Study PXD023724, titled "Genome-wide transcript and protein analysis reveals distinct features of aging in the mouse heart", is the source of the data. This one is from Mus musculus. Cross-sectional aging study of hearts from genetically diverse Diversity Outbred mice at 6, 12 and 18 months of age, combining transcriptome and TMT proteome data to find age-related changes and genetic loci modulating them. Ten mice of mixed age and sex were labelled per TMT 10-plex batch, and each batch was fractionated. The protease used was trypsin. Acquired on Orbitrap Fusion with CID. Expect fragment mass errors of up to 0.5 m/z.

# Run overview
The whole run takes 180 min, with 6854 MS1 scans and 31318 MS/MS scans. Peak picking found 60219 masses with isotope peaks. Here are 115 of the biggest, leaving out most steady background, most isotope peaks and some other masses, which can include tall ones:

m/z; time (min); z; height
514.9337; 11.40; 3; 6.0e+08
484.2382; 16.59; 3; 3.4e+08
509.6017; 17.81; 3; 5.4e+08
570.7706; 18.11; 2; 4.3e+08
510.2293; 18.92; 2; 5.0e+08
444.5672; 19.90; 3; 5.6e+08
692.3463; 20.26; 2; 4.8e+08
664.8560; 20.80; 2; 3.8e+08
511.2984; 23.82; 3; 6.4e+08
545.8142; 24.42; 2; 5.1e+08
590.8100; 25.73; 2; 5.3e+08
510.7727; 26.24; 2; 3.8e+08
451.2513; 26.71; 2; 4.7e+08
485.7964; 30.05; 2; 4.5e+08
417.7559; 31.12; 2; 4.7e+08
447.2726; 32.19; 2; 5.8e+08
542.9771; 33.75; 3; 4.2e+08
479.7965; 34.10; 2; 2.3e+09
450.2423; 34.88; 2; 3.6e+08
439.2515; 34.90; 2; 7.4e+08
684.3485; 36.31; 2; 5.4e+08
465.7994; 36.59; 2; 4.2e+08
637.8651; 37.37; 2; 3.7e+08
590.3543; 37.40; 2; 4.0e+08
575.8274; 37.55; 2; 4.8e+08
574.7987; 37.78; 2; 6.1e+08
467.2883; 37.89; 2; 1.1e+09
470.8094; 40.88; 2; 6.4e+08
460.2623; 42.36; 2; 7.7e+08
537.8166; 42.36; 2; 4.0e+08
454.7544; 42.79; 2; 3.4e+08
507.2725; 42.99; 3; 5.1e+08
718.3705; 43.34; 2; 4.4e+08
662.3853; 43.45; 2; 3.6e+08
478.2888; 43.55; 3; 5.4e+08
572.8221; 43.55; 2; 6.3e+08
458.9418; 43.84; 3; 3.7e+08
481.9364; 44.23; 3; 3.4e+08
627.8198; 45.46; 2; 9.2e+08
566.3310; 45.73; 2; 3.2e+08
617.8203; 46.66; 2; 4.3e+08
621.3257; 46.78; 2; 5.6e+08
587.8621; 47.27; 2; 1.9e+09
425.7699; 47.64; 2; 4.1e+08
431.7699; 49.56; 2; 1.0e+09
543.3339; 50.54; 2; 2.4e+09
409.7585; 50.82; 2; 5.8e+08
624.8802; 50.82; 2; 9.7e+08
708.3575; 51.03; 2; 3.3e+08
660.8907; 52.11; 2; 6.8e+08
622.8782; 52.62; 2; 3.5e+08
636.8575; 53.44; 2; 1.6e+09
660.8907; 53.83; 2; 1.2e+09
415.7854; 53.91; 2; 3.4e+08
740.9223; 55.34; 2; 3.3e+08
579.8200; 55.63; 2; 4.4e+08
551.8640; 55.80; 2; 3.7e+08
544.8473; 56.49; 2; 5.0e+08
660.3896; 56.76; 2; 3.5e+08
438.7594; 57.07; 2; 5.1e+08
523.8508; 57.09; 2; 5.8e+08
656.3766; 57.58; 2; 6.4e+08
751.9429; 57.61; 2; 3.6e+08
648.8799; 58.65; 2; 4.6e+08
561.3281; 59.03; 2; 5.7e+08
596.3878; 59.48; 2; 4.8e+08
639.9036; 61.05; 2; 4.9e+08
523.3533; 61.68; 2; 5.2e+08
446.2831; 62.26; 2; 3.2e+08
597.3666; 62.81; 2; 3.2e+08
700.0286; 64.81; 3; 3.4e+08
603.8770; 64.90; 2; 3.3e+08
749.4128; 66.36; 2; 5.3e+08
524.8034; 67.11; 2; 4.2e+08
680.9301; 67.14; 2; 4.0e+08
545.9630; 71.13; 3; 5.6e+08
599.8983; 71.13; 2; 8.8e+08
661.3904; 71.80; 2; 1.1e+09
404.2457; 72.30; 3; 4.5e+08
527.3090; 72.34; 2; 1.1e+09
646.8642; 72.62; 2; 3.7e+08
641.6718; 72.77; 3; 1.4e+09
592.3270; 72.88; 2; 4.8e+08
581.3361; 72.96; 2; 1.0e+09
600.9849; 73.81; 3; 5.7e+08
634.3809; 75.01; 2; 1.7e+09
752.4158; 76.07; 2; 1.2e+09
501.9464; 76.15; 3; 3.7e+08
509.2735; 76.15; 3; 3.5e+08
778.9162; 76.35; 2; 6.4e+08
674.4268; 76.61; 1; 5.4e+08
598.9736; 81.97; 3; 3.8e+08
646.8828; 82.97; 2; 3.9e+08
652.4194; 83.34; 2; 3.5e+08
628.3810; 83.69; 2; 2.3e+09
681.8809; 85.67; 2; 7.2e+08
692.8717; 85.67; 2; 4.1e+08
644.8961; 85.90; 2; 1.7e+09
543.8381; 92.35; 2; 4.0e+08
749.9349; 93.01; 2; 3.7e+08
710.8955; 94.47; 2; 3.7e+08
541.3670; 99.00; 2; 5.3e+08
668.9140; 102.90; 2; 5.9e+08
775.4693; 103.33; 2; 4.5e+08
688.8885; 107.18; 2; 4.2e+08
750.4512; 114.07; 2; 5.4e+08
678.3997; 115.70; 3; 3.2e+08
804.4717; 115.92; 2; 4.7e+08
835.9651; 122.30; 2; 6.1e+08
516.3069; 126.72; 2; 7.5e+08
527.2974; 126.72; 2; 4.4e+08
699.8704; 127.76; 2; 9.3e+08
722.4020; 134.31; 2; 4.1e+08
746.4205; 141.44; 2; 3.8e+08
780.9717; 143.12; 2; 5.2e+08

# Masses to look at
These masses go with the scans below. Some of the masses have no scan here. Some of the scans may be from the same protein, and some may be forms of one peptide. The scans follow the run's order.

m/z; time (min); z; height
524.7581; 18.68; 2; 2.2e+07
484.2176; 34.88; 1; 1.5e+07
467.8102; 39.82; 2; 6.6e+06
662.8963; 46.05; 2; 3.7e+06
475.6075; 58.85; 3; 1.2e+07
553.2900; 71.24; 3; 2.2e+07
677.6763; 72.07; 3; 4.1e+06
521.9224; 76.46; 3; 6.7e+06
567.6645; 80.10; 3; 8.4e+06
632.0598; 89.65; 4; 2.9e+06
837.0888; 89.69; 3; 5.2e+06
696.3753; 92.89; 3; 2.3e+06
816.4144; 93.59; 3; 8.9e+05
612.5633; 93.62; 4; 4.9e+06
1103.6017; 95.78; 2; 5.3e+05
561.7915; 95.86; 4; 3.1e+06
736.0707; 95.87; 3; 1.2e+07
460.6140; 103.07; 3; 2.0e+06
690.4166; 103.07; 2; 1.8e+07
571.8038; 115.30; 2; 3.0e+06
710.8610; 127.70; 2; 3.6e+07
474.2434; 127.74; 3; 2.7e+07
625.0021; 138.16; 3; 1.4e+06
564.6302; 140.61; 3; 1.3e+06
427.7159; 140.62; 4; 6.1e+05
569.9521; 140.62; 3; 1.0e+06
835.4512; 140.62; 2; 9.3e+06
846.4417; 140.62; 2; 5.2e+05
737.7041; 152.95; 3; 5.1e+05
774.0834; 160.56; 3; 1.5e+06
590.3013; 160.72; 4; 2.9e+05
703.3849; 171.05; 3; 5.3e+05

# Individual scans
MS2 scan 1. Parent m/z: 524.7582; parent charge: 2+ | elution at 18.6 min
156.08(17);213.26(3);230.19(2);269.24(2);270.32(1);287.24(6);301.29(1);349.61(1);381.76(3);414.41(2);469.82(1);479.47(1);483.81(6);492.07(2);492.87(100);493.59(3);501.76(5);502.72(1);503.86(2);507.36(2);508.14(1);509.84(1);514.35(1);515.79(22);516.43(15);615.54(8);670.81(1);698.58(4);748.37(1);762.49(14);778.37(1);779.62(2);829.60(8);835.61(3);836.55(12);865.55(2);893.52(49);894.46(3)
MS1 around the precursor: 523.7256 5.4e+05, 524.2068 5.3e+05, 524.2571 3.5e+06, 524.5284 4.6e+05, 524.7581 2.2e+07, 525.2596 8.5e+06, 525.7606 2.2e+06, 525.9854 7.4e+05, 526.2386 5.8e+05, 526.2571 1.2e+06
Fragment annotation: 156.08 y1, 287.24 y2, 414.41 b2, 515.79 parent-H2O^2, 615.54 b4, 762.49 b5, 865.55 a6, 893.52 b6, 894.46 b6 13C
Leading candidate: [TMT6plex]-ALSNM[Oxidation]MH - 99%

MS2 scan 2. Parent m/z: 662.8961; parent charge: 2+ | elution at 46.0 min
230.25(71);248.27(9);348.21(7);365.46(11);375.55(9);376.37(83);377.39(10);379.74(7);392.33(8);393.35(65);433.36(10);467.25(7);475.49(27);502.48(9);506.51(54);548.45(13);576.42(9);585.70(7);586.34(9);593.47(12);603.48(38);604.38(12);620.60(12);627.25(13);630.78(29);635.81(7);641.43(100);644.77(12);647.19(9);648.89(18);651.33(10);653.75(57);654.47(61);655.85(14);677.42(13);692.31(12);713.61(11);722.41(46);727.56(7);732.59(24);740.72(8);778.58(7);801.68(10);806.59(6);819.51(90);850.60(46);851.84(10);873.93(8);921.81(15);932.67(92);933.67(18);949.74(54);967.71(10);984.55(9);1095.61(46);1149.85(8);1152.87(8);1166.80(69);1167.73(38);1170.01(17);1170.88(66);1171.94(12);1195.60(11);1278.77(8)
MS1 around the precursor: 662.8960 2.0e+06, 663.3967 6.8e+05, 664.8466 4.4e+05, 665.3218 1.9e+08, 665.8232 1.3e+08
Fragment annotation: 365.46 a1, 376.37 y1, 377.39 y1 13C, 393.35 b1, 475.49 y2, 506.51 b2, 576.42 b3-NH3, 593.47 b3, 603.48 y3, 604.38 y3 13C, 653.75 parent-H2O^2, 722.41 b4, 732.59 y4, 819.51 y5, 850.60 b5, 932.67 y6, 933.67 y6 13C, 949.74 b6
Leading candidate: [TMT6plex]-YLSEQVK[TMT6plex] - 99%

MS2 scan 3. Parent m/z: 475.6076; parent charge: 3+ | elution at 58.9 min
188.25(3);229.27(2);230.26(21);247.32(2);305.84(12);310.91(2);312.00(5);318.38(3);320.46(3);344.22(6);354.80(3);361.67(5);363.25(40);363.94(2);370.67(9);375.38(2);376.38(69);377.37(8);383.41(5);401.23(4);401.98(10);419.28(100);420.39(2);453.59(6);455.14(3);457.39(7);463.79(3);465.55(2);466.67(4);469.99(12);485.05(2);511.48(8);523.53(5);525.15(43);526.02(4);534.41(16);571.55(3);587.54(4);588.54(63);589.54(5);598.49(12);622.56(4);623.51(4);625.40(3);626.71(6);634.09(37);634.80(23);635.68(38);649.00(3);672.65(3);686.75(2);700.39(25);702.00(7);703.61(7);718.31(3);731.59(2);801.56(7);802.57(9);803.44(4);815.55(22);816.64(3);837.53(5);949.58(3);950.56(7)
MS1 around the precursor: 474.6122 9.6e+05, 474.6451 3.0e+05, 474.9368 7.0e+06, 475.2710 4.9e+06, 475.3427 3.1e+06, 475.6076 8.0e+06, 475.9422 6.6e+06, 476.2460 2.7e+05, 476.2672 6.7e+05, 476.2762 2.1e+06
Fragment annotation: 344.22 b1, 363.25 y4^2, 376.38 y1, 377.37 y1 13C, 419.28 b5^2, 469.99 parent-H2O^3, 525.15 b7^2, 588.54 y3, 589.54 y3 13C, 700.39 b4, 950.56 b6
Leading candidate: [TMT6plex]-NINEDIVK[TMT6plex] with a sodium ion in place of a proton (+21.982 Da); the site is not settled - 90%

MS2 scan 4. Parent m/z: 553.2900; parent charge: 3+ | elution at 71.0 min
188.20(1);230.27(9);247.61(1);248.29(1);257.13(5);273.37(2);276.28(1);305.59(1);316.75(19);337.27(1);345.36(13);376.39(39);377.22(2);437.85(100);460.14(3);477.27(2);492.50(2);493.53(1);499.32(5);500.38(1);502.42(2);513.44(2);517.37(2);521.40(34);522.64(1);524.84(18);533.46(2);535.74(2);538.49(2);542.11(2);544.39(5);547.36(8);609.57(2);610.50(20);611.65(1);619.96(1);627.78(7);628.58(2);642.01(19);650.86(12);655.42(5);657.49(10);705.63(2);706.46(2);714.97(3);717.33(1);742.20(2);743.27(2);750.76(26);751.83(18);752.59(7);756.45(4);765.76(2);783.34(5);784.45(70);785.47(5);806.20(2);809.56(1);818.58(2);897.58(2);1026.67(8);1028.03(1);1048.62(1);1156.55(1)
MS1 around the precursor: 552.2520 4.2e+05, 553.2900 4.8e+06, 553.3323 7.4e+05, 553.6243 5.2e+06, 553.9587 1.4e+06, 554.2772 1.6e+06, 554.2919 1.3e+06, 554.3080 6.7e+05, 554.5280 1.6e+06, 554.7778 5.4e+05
Fragment annotation: 257.13 y2^2, 345.36 b1, 376.39 y1, 377.22 y1 13C, 437.85 y5^2, 524.84 b6^2, 547.36 parent-H2O^3, 610.50 y3, 611.65 y3 13C, 642.01 b8^2, 655.42 b3, 657.49 y8^2, 784.45 b4, 785.47 b4 13C, 897.58 b5, 1048.62 b6
Leading candidate: [TMT6plex]-DFYELEPHK[TMT6plex] with a sodium ion in place of a proton (+21.982 Da) (unlocalised) - 90%

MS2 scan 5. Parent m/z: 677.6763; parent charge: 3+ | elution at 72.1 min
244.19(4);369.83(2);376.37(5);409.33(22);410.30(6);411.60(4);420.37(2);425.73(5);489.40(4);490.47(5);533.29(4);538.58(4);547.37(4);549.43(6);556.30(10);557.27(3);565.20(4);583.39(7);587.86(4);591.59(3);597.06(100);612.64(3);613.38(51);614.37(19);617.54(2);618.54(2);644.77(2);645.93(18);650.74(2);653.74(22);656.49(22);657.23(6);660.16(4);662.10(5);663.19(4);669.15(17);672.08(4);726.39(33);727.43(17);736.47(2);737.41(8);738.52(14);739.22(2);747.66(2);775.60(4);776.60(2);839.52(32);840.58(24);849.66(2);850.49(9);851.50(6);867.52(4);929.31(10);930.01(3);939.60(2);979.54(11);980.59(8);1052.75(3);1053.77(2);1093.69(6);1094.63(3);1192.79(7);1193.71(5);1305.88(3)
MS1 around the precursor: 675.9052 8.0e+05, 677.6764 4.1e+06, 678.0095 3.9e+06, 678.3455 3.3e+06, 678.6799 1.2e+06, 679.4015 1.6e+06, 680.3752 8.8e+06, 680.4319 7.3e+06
Fragment annotation: 376.37 a2, 409.33 y3, 410.30 y3 13C, 420.37 y7^2, 533.29 b3, 547.37 b8^2, 556.30 y4, 557.27 y4 13C, 587.86 b9-H2O^2, 591.59 y10^2, 597.06 b9^2, 613.38 y5, 614.37 y5 13C, 653.74 b10^2, 726.39 y6, 727.43 y6 13C, 737.41 b5, 738.52 b12^2, 839.52 y7, 850.49 b6, 929.31 b15^2, 979.54 b7, 980.59 b7 13C, 1052.75 y9, 1053.77 y9 13C, 1093.69 b8, 1094.63 b8 13C, 1192.79 b9, 1193.71 b9 13C
Leading candidate: [TMT6plex]-SSEM[Oxidation]GIENVILGM[Oxidation]PHR - 99%

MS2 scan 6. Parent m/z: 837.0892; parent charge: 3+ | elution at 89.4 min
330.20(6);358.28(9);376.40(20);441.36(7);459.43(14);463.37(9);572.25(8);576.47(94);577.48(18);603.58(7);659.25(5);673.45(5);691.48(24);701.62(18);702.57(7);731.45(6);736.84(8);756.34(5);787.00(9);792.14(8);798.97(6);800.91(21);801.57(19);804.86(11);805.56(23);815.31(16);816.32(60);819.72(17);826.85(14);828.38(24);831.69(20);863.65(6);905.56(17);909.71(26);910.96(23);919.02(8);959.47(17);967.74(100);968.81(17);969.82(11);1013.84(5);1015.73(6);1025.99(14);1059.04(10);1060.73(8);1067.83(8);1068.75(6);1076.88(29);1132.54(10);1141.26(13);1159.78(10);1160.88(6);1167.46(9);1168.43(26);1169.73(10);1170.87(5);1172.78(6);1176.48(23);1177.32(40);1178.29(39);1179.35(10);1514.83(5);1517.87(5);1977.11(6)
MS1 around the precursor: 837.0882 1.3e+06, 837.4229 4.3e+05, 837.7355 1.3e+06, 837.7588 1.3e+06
Fragment annotation: 330.20 a1, 358.28 b1, 376.40 y1, 441.36 b2-H2O, 459.43 b2, 463.37 y2, 572.25 b3, 576.47 y3, 577.48 y3 13C, 691.48 y4, 701.62 b4, 702.57 b4 13C, 731.45 y11-H2O^2, 792.14 b12-H2O^2, 800.91 b12^2, 804.86 y12^2, 815.31 b5, 909.71 y6, 967.74 b15^2, 1025.99 y16^2, 1060.73 y7, 1067.83 b17^2 or y17-H2O^2, 1076.88 y17^2
Leading candidate: [TMT6plex]-QTIENSQGAYQEAFDISK[TMT6plex] and a sodium ion in place of a proton (+21.982 Da), position not fixed by the fragments - 90%

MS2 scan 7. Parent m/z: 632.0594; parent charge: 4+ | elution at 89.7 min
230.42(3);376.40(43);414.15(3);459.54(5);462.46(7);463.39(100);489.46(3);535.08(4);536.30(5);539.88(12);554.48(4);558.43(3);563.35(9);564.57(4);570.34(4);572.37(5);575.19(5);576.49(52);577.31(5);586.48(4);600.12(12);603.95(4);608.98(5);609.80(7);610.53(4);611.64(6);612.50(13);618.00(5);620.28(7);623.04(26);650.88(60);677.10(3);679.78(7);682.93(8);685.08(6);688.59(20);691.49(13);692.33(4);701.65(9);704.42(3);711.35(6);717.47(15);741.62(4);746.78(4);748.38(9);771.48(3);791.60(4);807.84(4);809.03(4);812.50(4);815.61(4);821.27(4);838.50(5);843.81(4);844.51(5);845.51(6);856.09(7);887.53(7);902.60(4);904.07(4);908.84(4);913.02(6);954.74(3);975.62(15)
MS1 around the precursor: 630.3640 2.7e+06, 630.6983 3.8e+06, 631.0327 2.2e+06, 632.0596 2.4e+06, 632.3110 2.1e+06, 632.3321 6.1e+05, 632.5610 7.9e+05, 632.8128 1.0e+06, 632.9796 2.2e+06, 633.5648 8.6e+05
Compared with scan 6, the neutral mass is about 15.96 Da heavier. Recurring here: that scan's b3, b4, b5, y1, y2, y3 and y4. Shifted by that mass, divided by the ion's charge: scan 6's b15^2 to 975.62, y12^2 to 812.50.
Fragment annotation: 376.40 y1, 463.39 y2, 554.48 b3-H2O, 558.43 y3-H2O, 572.37 b3, 576.49 y3, 577.31 y3 13C, 691.49 y4, 692.33 y4 13C, 701.65 b4, 748.38 y11^2, 812.50 y12^2, 815.61 b5, 838.50 y5, 856.09 y13^2, 902.60 b6, 913.02 y14^2, 975.62 b15^2
Leading candidate: [TMT6plex]-QTIENSQGAYQEAFDISK[TMT6plex], carrying a calcium ion in place of two protons (+37.947 Da) at an undetermined site - 90%

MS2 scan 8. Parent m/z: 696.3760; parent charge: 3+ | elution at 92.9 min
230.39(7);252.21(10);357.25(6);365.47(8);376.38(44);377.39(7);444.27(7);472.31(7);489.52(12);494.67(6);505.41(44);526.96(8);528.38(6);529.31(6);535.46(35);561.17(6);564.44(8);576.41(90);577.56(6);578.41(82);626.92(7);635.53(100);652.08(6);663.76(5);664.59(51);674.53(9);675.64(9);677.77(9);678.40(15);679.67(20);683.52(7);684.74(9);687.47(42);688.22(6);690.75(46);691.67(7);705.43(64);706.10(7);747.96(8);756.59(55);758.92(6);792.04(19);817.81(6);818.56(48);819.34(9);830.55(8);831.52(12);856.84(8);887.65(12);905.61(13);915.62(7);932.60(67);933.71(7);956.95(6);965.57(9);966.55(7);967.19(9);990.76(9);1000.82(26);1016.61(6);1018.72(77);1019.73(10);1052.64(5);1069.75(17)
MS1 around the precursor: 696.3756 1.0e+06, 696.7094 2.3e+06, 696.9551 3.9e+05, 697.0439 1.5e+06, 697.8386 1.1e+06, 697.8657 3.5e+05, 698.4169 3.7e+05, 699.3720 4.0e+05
Fragment annotation: 376.38 y1, 377.39 y1 13C, 472.31 b2, 505.41 y2, 535.46 y7^2, 576.41 y3, 577.56 y3 13C, 578.41 b7^2, 635.53 b8^2 or y9^2, 687.47 y4-H2O, 690.75 parent-H2O^3, 705.43 y4, 756.59 b10^2, 792.04 b11^2, 818.56 y5 or b4, 856.84 b12^2 or y12-NH3^2, 905.61 b5, 915.62 y6-NH3, 932.60 y6, 933.71 y6 13C, 1018.72 b6, 1019.73 b6 13C, 1052.64 y7-NH3, 1069.75 y7
Leading candidate: [TMT6plex]-ELW[Dioxidation]QSIHNLEAEK[TMT6plex] - 90%

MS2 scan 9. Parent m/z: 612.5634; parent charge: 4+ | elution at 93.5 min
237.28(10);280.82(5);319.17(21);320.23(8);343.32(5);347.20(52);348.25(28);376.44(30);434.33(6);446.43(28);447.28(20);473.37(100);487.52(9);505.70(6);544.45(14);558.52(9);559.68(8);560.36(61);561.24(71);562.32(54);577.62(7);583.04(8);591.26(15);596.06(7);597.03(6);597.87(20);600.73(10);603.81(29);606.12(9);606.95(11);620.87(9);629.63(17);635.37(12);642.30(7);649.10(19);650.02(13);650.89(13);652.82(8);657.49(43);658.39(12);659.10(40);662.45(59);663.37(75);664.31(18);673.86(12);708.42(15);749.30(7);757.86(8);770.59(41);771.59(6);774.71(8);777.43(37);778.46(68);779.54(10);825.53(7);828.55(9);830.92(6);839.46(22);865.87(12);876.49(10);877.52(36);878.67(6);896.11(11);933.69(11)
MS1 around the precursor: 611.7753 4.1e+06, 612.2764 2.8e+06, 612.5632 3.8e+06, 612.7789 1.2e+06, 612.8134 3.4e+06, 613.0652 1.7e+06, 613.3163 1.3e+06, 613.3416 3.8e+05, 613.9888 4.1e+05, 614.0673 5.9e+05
Fragment annotation: 237.28 y2^2, 280.82 y3^2, 376.44 y1, 473.37 y2, 487.52 b2, 544.45 b3, 560.36 y3, 657.49 b4, 658.39 b4 13C, 708.42 y11^2, 757.86 y12^2, 770.59 b5, 771.59 b5 13C, 774.71 y5, 828.55 b13-H2O^2, 839.46 y13^2, 896.11 y14^2, 933.69 b6
Leading candidate: [TMT6plex]-QEGILYVDDASSQTISPK[TMT6plex] and a calcium ion in place of two protons (+37.947 Da), position not fixed by the fragments - 90%

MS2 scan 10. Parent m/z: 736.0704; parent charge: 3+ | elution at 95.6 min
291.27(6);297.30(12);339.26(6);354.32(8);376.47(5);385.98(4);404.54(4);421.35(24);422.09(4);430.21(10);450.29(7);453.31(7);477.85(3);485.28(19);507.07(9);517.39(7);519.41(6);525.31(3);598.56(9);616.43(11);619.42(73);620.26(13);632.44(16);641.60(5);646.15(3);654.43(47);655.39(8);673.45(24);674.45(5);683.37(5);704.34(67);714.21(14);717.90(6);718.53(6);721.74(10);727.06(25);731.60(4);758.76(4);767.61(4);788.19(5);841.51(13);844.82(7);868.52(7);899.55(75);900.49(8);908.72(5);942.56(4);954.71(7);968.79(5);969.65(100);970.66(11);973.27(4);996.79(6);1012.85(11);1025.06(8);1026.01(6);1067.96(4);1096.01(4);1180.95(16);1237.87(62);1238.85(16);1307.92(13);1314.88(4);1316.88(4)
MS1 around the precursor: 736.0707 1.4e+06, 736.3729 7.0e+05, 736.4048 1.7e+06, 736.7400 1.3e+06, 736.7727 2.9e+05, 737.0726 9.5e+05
Fragment annotation: 421.35 b7^2, 430.21 b2, 450.29 y8^2, 507.07 y9^2, 517.39 b3, 519.41 y4, 616.43 b4, 619.42 y11^2, 632.44 y5, 654.43 b11^2, 673.45 b5, 683.37 y12^2, 731.60 y6, 767.61 y14^2, 788.19 b14^2, 841.51 b7, 899.55 y8, 900.49 y8 13C, 908.72 b16^2, 969.65 b8, 970.66 b8 13C, 973.27 b17^2, 1237.87 y11, 1238.85 y11 13C, 1307.92 b11
Leading candidate: [TMT6plex]-EASVGPAQPQLPAVLQESR - 99%

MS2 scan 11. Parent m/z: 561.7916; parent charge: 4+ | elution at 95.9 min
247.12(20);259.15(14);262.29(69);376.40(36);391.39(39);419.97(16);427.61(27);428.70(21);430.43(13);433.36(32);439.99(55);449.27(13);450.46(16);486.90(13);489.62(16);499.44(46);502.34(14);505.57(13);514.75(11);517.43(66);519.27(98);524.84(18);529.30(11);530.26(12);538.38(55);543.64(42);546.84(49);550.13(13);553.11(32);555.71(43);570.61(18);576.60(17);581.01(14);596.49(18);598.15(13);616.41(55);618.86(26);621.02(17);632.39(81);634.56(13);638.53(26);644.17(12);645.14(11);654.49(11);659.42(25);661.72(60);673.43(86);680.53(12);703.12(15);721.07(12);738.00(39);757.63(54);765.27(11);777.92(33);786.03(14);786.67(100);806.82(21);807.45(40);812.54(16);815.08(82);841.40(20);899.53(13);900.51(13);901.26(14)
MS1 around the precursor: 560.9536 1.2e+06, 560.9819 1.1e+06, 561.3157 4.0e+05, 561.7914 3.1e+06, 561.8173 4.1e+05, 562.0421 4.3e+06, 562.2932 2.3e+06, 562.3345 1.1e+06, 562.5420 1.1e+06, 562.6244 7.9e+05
Fragment annotation: none
Leading candidate: unassigned

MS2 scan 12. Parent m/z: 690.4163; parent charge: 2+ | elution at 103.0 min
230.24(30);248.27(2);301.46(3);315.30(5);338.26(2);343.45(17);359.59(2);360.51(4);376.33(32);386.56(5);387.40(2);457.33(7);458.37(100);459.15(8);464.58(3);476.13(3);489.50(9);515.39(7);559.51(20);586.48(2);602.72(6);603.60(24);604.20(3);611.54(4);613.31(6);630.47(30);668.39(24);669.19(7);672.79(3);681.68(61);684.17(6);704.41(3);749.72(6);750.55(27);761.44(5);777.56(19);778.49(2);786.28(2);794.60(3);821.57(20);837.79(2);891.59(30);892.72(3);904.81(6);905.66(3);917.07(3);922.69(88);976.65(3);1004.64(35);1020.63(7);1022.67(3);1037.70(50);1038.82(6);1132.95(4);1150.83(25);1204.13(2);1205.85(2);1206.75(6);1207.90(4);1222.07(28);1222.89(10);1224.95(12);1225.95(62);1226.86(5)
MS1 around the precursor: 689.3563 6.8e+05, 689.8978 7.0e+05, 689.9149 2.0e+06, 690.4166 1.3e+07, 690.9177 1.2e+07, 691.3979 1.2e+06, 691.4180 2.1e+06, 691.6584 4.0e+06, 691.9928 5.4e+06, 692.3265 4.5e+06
Fragment annotation: 315.30 a1, 343.45 b1, 376.33 y1, 458.37 b2, 489.50 y2, 559.51 b3, 586.48 y3-NH3, 603.60 y3, 630.47 b4, 681.68 parent-H2O^2, 750.55 y4, 777.56 b5, 778.49 b5 13C, 821.57 y5, 891.59 b6, 892.72 b6 13C, 922.69 y6, 976.65 a7, 1004.64 b7, 1020.63 y7-NH3, 1037.70 y7, 1038.82 y7 13C
Leading candidate: [TMT6plex]-LDTAFNLK[TMT6plex] - 99%

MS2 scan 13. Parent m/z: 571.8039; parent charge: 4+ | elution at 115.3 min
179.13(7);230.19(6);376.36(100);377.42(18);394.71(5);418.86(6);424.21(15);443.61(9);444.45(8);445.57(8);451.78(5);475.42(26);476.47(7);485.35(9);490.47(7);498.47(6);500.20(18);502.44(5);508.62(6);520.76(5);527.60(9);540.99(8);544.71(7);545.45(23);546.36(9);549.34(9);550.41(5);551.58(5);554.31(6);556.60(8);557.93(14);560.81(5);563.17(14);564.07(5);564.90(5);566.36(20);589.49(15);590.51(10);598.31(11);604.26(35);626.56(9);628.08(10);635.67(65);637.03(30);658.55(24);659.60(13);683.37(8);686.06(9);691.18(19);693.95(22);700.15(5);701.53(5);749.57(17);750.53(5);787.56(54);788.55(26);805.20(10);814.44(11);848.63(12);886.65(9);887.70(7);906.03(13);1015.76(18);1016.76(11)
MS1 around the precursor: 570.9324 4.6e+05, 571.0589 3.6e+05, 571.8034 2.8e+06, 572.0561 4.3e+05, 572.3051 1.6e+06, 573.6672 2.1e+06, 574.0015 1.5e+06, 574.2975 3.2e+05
Fragment annotation: 376.36 y1, 377.42 y1 13C, 475.42 y2, 476.47 y2 13C, 545.45 b3, 546.36 b3 13C, 589.49 y3, 626.56 y9-H2O^2, 635.67 y9^2, 658.55 b4, 659.60 b4 13C, 749.57 y11^2, 787.56 b5, 788.55 b5 13C, 848.63 b13^2, 886.65 b6, 1015.76 b7, 1016.76 b7 13C
Leading candidate: [TMT6plex]-TITLEVEPSDTIENVK[TMT6plex], carrying a calcium ion in place of two protons (+37.947 Da) at an undetermined site - 90%

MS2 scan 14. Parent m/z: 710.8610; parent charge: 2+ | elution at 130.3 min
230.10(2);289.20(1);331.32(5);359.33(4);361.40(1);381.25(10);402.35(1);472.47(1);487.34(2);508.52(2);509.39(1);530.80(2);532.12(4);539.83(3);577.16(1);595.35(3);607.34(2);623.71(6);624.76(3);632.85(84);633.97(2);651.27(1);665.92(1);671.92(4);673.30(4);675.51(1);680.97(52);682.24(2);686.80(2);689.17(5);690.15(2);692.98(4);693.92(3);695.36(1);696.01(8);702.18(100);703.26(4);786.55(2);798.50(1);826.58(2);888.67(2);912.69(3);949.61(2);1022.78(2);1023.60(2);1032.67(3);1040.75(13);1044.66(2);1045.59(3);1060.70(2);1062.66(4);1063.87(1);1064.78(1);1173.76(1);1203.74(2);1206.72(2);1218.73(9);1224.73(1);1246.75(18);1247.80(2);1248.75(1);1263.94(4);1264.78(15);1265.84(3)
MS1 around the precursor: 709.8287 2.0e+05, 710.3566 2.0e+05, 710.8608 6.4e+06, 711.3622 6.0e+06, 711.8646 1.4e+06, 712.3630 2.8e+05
Fragment annotation: 381.25 b1, 595.35 y4, 702.18 parent-H2O^2, 826.58 b5, 912.69 y7, 1032.67 a7, 1040.75 y8, 1060.70 b7, 1218.73 a8, 1246.75 b8, 1247.80 b8 13C
Leading candidate: [TMT6plex]-EQGFLSFWR, carrying a sodium ion in place of a proton (+21.982 Da) at an undetermined site - 90%

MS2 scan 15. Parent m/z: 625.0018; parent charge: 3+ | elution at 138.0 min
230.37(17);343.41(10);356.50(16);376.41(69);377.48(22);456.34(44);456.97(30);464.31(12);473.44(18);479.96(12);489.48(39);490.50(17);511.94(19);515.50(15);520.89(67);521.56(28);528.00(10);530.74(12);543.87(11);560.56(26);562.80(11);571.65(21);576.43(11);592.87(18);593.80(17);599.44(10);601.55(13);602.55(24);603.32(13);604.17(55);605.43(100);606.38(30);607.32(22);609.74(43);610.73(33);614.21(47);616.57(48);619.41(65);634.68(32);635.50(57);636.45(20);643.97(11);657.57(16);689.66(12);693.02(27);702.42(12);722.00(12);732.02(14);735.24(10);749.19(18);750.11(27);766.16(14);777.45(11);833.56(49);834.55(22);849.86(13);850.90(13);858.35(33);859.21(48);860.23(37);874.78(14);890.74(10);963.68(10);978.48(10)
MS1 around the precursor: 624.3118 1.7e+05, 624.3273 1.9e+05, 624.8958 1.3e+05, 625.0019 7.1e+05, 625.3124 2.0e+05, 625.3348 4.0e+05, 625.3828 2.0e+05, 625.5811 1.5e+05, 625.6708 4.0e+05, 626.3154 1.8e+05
Fragment annotation: 343.41 b1, 356.50 y4^2, 376.41 y1, 377.48 y1 13C, 456.34 y6^2, 489.48 y2, 520.89 y7^2, 560.56 y3, 605.43 b3, 606.38 b3 13C, 619.41 parent-H2O^3, 634.68 y9^2, 657.57 b9^2, 766.16 y11^2, 833.56 b5, 834.55 b5 13C
Leading candidate: [TMT6plex]-IFDIDEAEEAIK[TMT6plex], carrying a sodium ion in place of a proton (+21.982 Da) at an undetermined site - 90%

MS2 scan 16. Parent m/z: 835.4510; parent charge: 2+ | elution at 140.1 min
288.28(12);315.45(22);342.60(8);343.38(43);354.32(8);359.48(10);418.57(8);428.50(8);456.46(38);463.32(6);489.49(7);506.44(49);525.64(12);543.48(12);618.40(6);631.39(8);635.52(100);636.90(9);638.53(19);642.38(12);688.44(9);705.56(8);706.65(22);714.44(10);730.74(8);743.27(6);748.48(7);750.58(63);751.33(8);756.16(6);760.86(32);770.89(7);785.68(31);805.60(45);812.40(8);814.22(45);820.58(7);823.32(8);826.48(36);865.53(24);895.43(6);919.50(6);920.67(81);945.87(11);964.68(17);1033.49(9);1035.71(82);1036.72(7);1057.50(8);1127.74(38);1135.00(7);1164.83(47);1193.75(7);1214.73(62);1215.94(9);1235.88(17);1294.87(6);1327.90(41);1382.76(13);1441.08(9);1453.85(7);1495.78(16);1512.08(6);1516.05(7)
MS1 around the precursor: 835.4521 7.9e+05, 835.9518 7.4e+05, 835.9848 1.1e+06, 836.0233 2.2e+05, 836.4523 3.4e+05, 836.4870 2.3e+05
Fragment annotation: 288.28 y2, 315.45 a1, 343.38 b1, 428.50 a2, 456.46 b2, 489.49 y4-NH3, 506.44 y4, 525.64 b3-H2O, 543.48 b3, 618.40 y5-NH3, 635.52 y5, 688.44 b4-H2O, 706.65 b4, 750.58 y6, 805.60 b5, 826.48 parent-H2O^2, 865.53 y7, 920.67 b6, 964.68 y8, 1035.71 b7, 1036.72 b7 13C, 1127.74 y9, 1164.83 b8, 1214.73 y10, 1235.88 b9, 1327.90 y11, 1382.76 b10
Leading candidate: [TMT6plex]-LLSYVDDEAFIR - 99%

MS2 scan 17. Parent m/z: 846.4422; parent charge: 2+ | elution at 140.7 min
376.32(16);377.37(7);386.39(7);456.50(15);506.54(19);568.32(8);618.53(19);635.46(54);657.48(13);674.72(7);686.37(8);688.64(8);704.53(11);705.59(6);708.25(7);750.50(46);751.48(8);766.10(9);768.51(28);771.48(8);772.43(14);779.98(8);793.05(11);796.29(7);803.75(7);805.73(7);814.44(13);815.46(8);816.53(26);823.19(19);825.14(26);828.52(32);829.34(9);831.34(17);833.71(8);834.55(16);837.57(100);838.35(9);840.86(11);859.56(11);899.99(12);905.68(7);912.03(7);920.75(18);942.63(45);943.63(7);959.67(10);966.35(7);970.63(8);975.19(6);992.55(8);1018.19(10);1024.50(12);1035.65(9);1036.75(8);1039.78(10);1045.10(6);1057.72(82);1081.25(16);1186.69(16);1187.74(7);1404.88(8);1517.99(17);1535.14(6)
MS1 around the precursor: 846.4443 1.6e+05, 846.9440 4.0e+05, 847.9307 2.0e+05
Relative to scan 16, this peptide measures about 21.98 Da heavier. Shared peaks include scan 16's b2, b5, y4, y5 and y6. Shifted by that mass: that scan's b6 to 942.63, b7 to 1057.72, b8 to 1186.69, b10 to 1404.88.
Fragment annotation: 456.50 b2, 506.54 y4, 618.53 y5-NH3, 635.46 y5, 688.64 b4-H2O, 750.50 y6, 751.48 y6 13C, 805.73 b5, 837.57 parent-H2O^2, 942.63 b6, 943.63 b6 13C, 1057.72 b7, 1186.69 b8, 1187.74 b8 13C, 1404.88 b10, 1517.99 b11
Leading candidate: [TMT6plex]-LLSYVDDEAFIR with a sodium ion in place of a proton (+21.982 Da); the site is not settled - 90%

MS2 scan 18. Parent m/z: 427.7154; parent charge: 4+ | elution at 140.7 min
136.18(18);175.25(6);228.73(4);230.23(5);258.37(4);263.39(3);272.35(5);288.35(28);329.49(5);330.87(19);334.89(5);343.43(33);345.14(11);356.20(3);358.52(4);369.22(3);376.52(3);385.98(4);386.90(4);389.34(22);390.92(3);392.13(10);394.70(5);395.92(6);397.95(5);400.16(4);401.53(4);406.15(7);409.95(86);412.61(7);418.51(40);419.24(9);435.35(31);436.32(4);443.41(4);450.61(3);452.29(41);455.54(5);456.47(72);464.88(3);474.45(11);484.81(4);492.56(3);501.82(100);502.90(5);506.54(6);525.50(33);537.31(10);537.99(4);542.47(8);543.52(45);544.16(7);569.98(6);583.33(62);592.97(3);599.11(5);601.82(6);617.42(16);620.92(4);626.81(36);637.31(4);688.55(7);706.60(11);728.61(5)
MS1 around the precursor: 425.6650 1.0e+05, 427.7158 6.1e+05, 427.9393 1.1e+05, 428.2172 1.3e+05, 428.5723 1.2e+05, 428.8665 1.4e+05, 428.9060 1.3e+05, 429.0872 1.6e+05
Compared with scan 16, the neutral mass is about 37.95 Da heavier. Recurring here: that scan's b1, b2, b3, b4 and y2.
Fragment annotation: 136.18 imm(Y), 175.25 y1, 288.35 y2, 343.43 b1, 435.35 y3, 436.32 y3 13C, 452.29 y7^2, 456.47 b2, 501.82 y8^2, 525.50 b3-H2O, 543.52 b3, 583.33 y9^2, 626.81 y10^2, 688.55 b4-H2O, 706.60 b4
Leading candidate: [TMT6plex]-LLSYVDDEAFIR and a calcium ion in place of two protons (+37.947 Da), position not fixed by the fragments - 90%

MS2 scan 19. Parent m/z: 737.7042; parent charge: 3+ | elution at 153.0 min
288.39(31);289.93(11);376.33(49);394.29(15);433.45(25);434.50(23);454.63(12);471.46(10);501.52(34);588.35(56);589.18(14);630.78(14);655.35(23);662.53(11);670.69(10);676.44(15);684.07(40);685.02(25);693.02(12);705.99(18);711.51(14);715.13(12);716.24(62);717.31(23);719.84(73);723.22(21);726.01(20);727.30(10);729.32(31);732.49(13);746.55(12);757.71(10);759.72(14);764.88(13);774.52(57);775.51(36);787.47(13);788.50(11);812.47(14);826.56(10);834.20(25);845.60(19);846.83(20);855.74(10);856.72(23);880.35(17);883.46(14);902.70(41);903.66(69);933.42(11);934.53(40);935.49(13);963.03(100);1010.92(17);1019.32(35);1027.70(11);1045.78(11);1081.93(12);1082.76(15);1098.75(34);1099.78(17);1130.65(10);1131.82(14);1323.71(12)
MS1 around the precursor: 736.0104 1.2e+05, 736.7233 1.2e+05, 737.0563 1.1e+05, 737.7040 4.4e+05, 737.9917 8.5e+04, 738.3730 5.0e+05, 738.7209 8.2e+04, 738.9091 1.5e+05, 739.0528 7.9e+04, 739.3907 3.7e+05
Fragment annotation: 288.39 y2, 501.52 y4, 588.35 y5, 589.18 y5 13C, 655.35 b9^2, 684.07 b10^2, 716.24 b5, 717.31 b5 13C, 719.84 b11^2, 774.52 y6, 775.51 y6 13C, 787.47 b6, 812.47 b12^2, 845.60 y7, 902.70 y8, 1019.32 b16^2, 1130.65 y9
Leading candidate: [TMT6plex]-DEGANAFFK[Succinyl]GAWSNVLR - 90%

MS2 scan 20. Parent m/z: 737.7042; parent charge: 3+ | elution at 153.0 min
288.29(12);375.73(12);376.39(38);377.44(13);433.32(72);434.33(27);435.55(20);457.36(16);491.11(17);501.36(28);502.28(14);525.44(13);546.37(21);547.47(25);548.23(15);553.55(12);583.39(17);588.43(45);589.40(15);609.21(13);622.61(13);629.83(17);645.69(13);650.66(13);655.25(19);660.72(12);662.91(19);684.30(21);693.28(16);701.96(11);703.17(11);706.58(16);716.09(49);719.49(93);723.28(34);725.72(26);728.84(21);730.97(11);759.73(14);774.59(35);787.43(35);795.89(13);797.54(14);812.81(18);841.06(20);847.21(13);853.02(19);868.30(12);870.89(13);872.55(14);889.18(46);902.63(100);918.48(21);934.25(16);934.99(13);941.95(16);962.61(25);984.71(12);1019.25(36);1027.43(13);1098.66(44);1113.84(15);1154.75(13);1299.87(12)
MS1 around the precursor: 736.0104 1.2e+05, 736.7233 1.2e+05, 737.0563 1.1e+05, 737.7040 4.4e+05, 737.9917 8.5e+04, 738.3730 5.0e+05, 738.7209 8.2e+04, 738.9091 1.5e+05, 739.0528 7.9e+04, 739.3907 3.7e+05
Same precursor as scan 19 and at about the same time. Recurring here: scan 19's b11^2, b12^2, b16^2, y2, y4, y5, y6 and y8.
Fragment annotation: 288.29 y2, 501.36 y4, 588.43 y5, 589.40 y5 13C, 655.25 b9^2, 684.30 b10^2, 719.49 b11^2, 774.59 y6, 787.43 b6, 812.81 b12^2, 841.06 y14^2, 902.63 y8, 934.25 y16^2, 962.61 b15^2, 1019.25 b16^2
Leading candidate: [TMT6plex]-DEGANAFFK[Succinyl]GAWSNVLR - 90%

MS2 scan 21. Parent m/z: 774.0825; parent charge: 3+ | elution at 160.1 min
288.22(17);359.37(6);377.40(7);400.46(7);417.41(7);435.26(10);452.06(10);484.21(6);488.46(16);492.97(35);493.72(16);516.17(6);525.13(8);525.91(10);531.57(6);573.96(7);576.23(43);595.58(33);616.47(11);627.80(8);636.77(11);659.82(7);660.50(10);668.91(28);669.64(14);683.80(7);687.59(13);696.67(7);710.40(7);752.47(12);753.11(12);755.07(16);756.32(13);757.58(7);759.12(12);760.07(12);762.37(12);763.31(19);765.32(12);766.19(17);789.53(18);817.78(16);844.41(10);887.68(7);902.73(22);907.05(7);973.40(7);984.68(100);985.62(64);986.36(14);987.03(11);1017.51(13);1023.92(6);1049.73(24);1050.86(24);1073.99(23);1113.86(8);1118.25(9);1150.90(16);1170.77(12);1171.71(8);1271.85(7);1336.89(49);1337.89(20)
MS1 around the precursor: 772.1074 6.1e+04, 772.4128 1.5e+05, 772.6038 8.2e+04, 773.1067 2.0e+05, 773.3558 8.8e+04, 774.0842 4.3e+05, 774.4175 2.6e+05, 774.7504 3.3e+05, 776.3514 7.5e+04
Fragment annotation: 288.22 y2, 359.37 y3, 400.46 b2, 452.06 b6^2, 488.46 y4, 492.97 y9^2, 576.23 b8^2, 595.58 b9-H2O^2, 616.47 y5, 636.77 y12^2, 668.91 b10^2, 687.59 y6, 765.32 b12-H2O^2, 789.53 b5, 817.78 b13^2, 887.68 y8, 902.73 b6, 984.68 y9, 985.62 y9 13C, 1017.51 b17^2, 1049.73 b7, 1073.99 b18^2, 1113.86 y10, 1150.90 b8, 1170.77 y11, 1171.71 y11 13C, 1271.85 y12, 1336.89 b10, 1337.89 b10 13C
Leading candidate: [TMT6plex]-VALEM[Oxidation]LFTGEPISAQEALR - 99%

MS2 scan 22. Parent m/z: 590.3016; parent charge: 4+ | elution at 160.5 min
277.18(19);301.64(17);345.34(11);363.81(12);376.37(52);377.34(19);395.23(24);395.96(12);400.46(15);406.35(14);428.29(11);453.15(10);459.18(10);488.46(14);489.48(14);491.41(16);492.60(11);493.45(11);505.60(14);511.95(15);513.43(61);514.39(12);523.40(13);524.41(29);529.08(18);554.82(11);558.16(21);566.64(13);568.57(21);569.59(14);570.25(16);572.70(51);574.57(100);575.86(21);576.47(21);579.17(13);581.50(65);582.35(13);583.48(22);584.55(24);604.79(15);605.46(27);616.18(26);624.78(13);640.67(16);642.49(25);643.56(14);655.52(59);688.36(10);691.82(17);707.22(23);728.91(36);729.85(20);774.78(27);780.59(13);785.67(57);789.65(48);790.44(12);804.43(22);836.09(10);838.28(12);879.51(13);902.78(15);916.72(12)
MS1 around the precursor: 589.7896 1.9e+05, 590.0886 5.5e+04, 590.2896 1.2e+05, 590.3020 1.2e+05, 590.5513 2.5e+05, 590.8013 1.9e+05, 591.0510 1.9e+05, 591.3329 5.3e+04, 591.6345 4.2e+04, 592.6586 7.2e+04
Compared with scan 21, the neutral mass is about 37.95 Da heavier. Recurring here: that scan's b2, b5 and y4. Moved by the same mass, divided by the ion's charge: that scan's y12^2 to 655.52.
Fragment annotation: 400.46 b2, 488.46 y4, 513.43 b3, 514.39 b3 13C, 576.47 y10^2, 604.79 y11^2 or b9^2, 642.49 b4, 643.56 b4 13C, 655.52 y12^2, 728.91 y13^2, 785.67 y14^2, 789.65 b5
Leading candidate: [TMT6plex]-VALEM[Oxidation]LFTGEPISAQEALR with a calcium ion in place of two protons (+37.947 Da); the site is not settled - 90%

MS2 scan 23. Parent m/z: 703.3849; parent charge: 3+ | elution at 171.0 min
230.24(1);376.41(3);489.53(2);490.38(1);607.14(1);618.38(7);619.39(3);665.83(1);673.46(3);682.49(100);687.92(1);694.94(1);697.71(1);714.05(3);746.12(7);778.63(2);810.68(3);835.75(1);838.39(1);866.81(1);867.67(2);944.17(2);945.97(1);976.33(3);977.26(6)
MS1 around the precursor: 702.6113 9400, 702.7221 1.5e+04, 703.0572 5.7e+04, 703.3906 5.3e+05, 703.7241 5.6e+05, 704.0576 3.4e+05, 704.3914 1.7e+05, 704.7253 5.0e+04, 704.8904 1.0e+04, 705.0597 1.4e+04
Fragment annotation: 376.41 y1, 489.53 y2, 618.38 y3, 810.68 b13^2
Leading candidate: [TMT6plex]-GM[Oxidation]GGAFVLVLYDEIK[TMT6plex], carrying a sodium ion in place of a proton (+21.982 Da) at an undetermined site - 40%

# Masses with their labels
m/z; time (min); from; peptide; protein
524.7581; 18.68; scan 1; [TMT6plex]-ALSNM[Oxidation]MH; Tnnt2
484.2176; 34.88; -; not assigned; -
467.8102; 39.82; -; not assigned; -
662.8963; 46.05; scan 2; [TMT6plex]-YLSEQVK[TMT6plex]; Fth1
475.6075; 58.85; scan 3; [TMT6plex]-NINEDIVK[TMT6plex] plus a sodium ion in place of a proton (+21.982 Da), site not determined; Cav3
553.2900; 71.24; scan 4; [TMT6plex]-DFYELEPHK[TMT6plex] and a sodium ion in place of a proton (+21.982 Da), position not fixed by the fragments; Pygm
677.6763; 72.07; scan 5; [TMT6plex]-SSEM[Oxidation]GIENVILGM[Oxidation]PHR; Ogdhl
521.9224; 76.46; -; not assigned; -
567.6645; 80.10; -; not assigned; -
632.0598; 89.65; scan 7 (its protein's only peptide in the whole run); [TMT6plex]-QTIENSQGAYQEAFDISK[TMT6plex] + a calcium ion in place of two protons (+37.947 Da) (site open); Ywhaq (rests on one peptide)
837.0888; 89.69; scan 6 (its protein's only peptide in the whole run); [TMT6plex]-QTIENSQGAYQEAFDISK[TMT6plex] with a sodium ion in place of a proton (+21.982 Da) (unlocalised); Ywhaq (rests on one peptide)
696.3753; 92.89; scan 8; [TMT6plex]-ELW[Dioxidation]QSIHNLEAEK[TMT6plex]; Tnnt2
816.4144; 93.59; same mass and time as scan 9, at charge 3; [TMT6plex]-QEGILYVDDASSQTISPK[TMT6plex], carrying a calcium ion in place of two protons (+37.947 Da) at an undetermined site; Lama2
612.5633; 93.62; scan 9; [TMT6plex]-QEGILYVDDASSQTISPK[TMT6plex] with a calcium ion in place of two protons (+37.947 Da); the site is not settled; Lama2
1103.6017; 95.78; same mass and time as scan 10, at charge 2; [TMT6plex]-EASVGPAQPQLPAVLQESR; Ogdhl
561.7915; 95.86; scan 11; not assigned; -
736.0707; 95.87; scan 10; [TMT6plex]-EASVGPAQPQLPAVLQESR; Ogdhl
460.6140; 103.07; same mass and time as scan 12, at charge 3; [TMT6plex]-LDTAFNLK[TMT6plex]; Ogdhl
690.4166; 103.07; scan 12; [TMT6plex]-LDTAFNLK[TMT6plex]; Ogdhl
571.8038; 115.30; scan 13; [TMT6plex]-TITLEVEPSDTIENVK[TMT6plex] and a calcium ion in place of two protons (+37.947 Da), position not fixed by the fragments; Kxd1 (or a close relative)
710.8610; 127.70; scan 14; [TMT6plex]-EQGFLSFWR with a sodium ion in place of a proton (+21.982 Da) (unlocalised); Slc25a4
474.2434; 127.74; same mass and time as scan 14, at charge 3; [TMT6plex]-EQGFLSFWR and a sodium ion in place of a proton (+21.982 Da), position not fixed by the fragments; Slc25a4
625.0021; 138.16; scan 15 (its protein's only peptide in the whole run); [TMT6plex]-IFDIDEAEEAIK[TMT6plex] with a sodium ion in place of a proton (+21.982 Da); the site is not settled; Eif2s2 (rests on one peptide)
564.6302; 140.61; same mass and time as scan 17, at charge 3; [TMT6plex]-LLSYVDDEAFIR + a sodium ion in place of a proton (+21.982 Da) (site open); Pygm
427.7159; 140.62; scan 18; [TMT6plex]-LLSYVDDEAFIR + a calcium ion in place of two protons (+37.947 Da) (site open); Pygm
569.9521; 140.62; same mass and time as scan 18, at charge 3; [TMT6plex]-LLSYVDDEAFIR + a calcium ion in place of two protons (+37.947 Da) (site open); Pygm
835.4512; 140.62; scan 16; [TMT6plex]-LLSYVDDEAFIR; Pygm
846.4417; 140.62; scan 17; [TMT6plex]-LLSYVDDEAFIR + a sodium ion in place of a proton (+21.982 Da) (site open); Pygm
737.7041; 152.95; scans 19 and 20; [TMT6plex]-DEGANAFFK[Succinyl]GAWSNVLR; Slc25a4
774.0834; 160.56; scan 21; [TMT6plex]-VALEM[Oxidation]LFTGEPISAQEALR; Echdc3
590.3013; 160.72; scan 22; [TMT6plex]-VALEM[Oxidation]LFTGEPISAQEALR plus a calcium ion in place of two protons (+37.947 Da), site not determined; Echdc3
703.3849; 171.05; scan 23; [TMT6plex]-GM[Oxidation]GGAFVLVLYDEIK[TMT6plex] + a sodium ion in place of a proton (+21.982 Da) (site open) (only a guess); Slc25a4 (or a close relative), if the peptide is right

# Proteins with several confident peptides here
- Scans 1 and 8: 2 peptides of Troponin T, cardiac muscle (Tnnt2, P50752). These scans cover residues 190-196 and 248-260 of its 301 residues.
- Scans 4, 16, 17 and 18: 2 peptides of Glycogen phosphorylase, muscle form (Pygm, Q9WUB3). These scans cover residues 471-479 and 522-533 of its 842 residues.
- Scans 5, 10 and 12: 3 peptides of 2-oxoglutarate dehydrogenase-like, mitochondrial (Ogdhl, B2RXT3). These scans cover residues 80-98, 284-299 and 996-1003 of its 1010 residues.
- Scans 14, 19 and 20: 2 peptides of ADP/ATP translocase 1 (Slc25a4, P48962). These scans cover residues 64-72 and 264-280 of its 298 residues. Scan 23 may belong here too.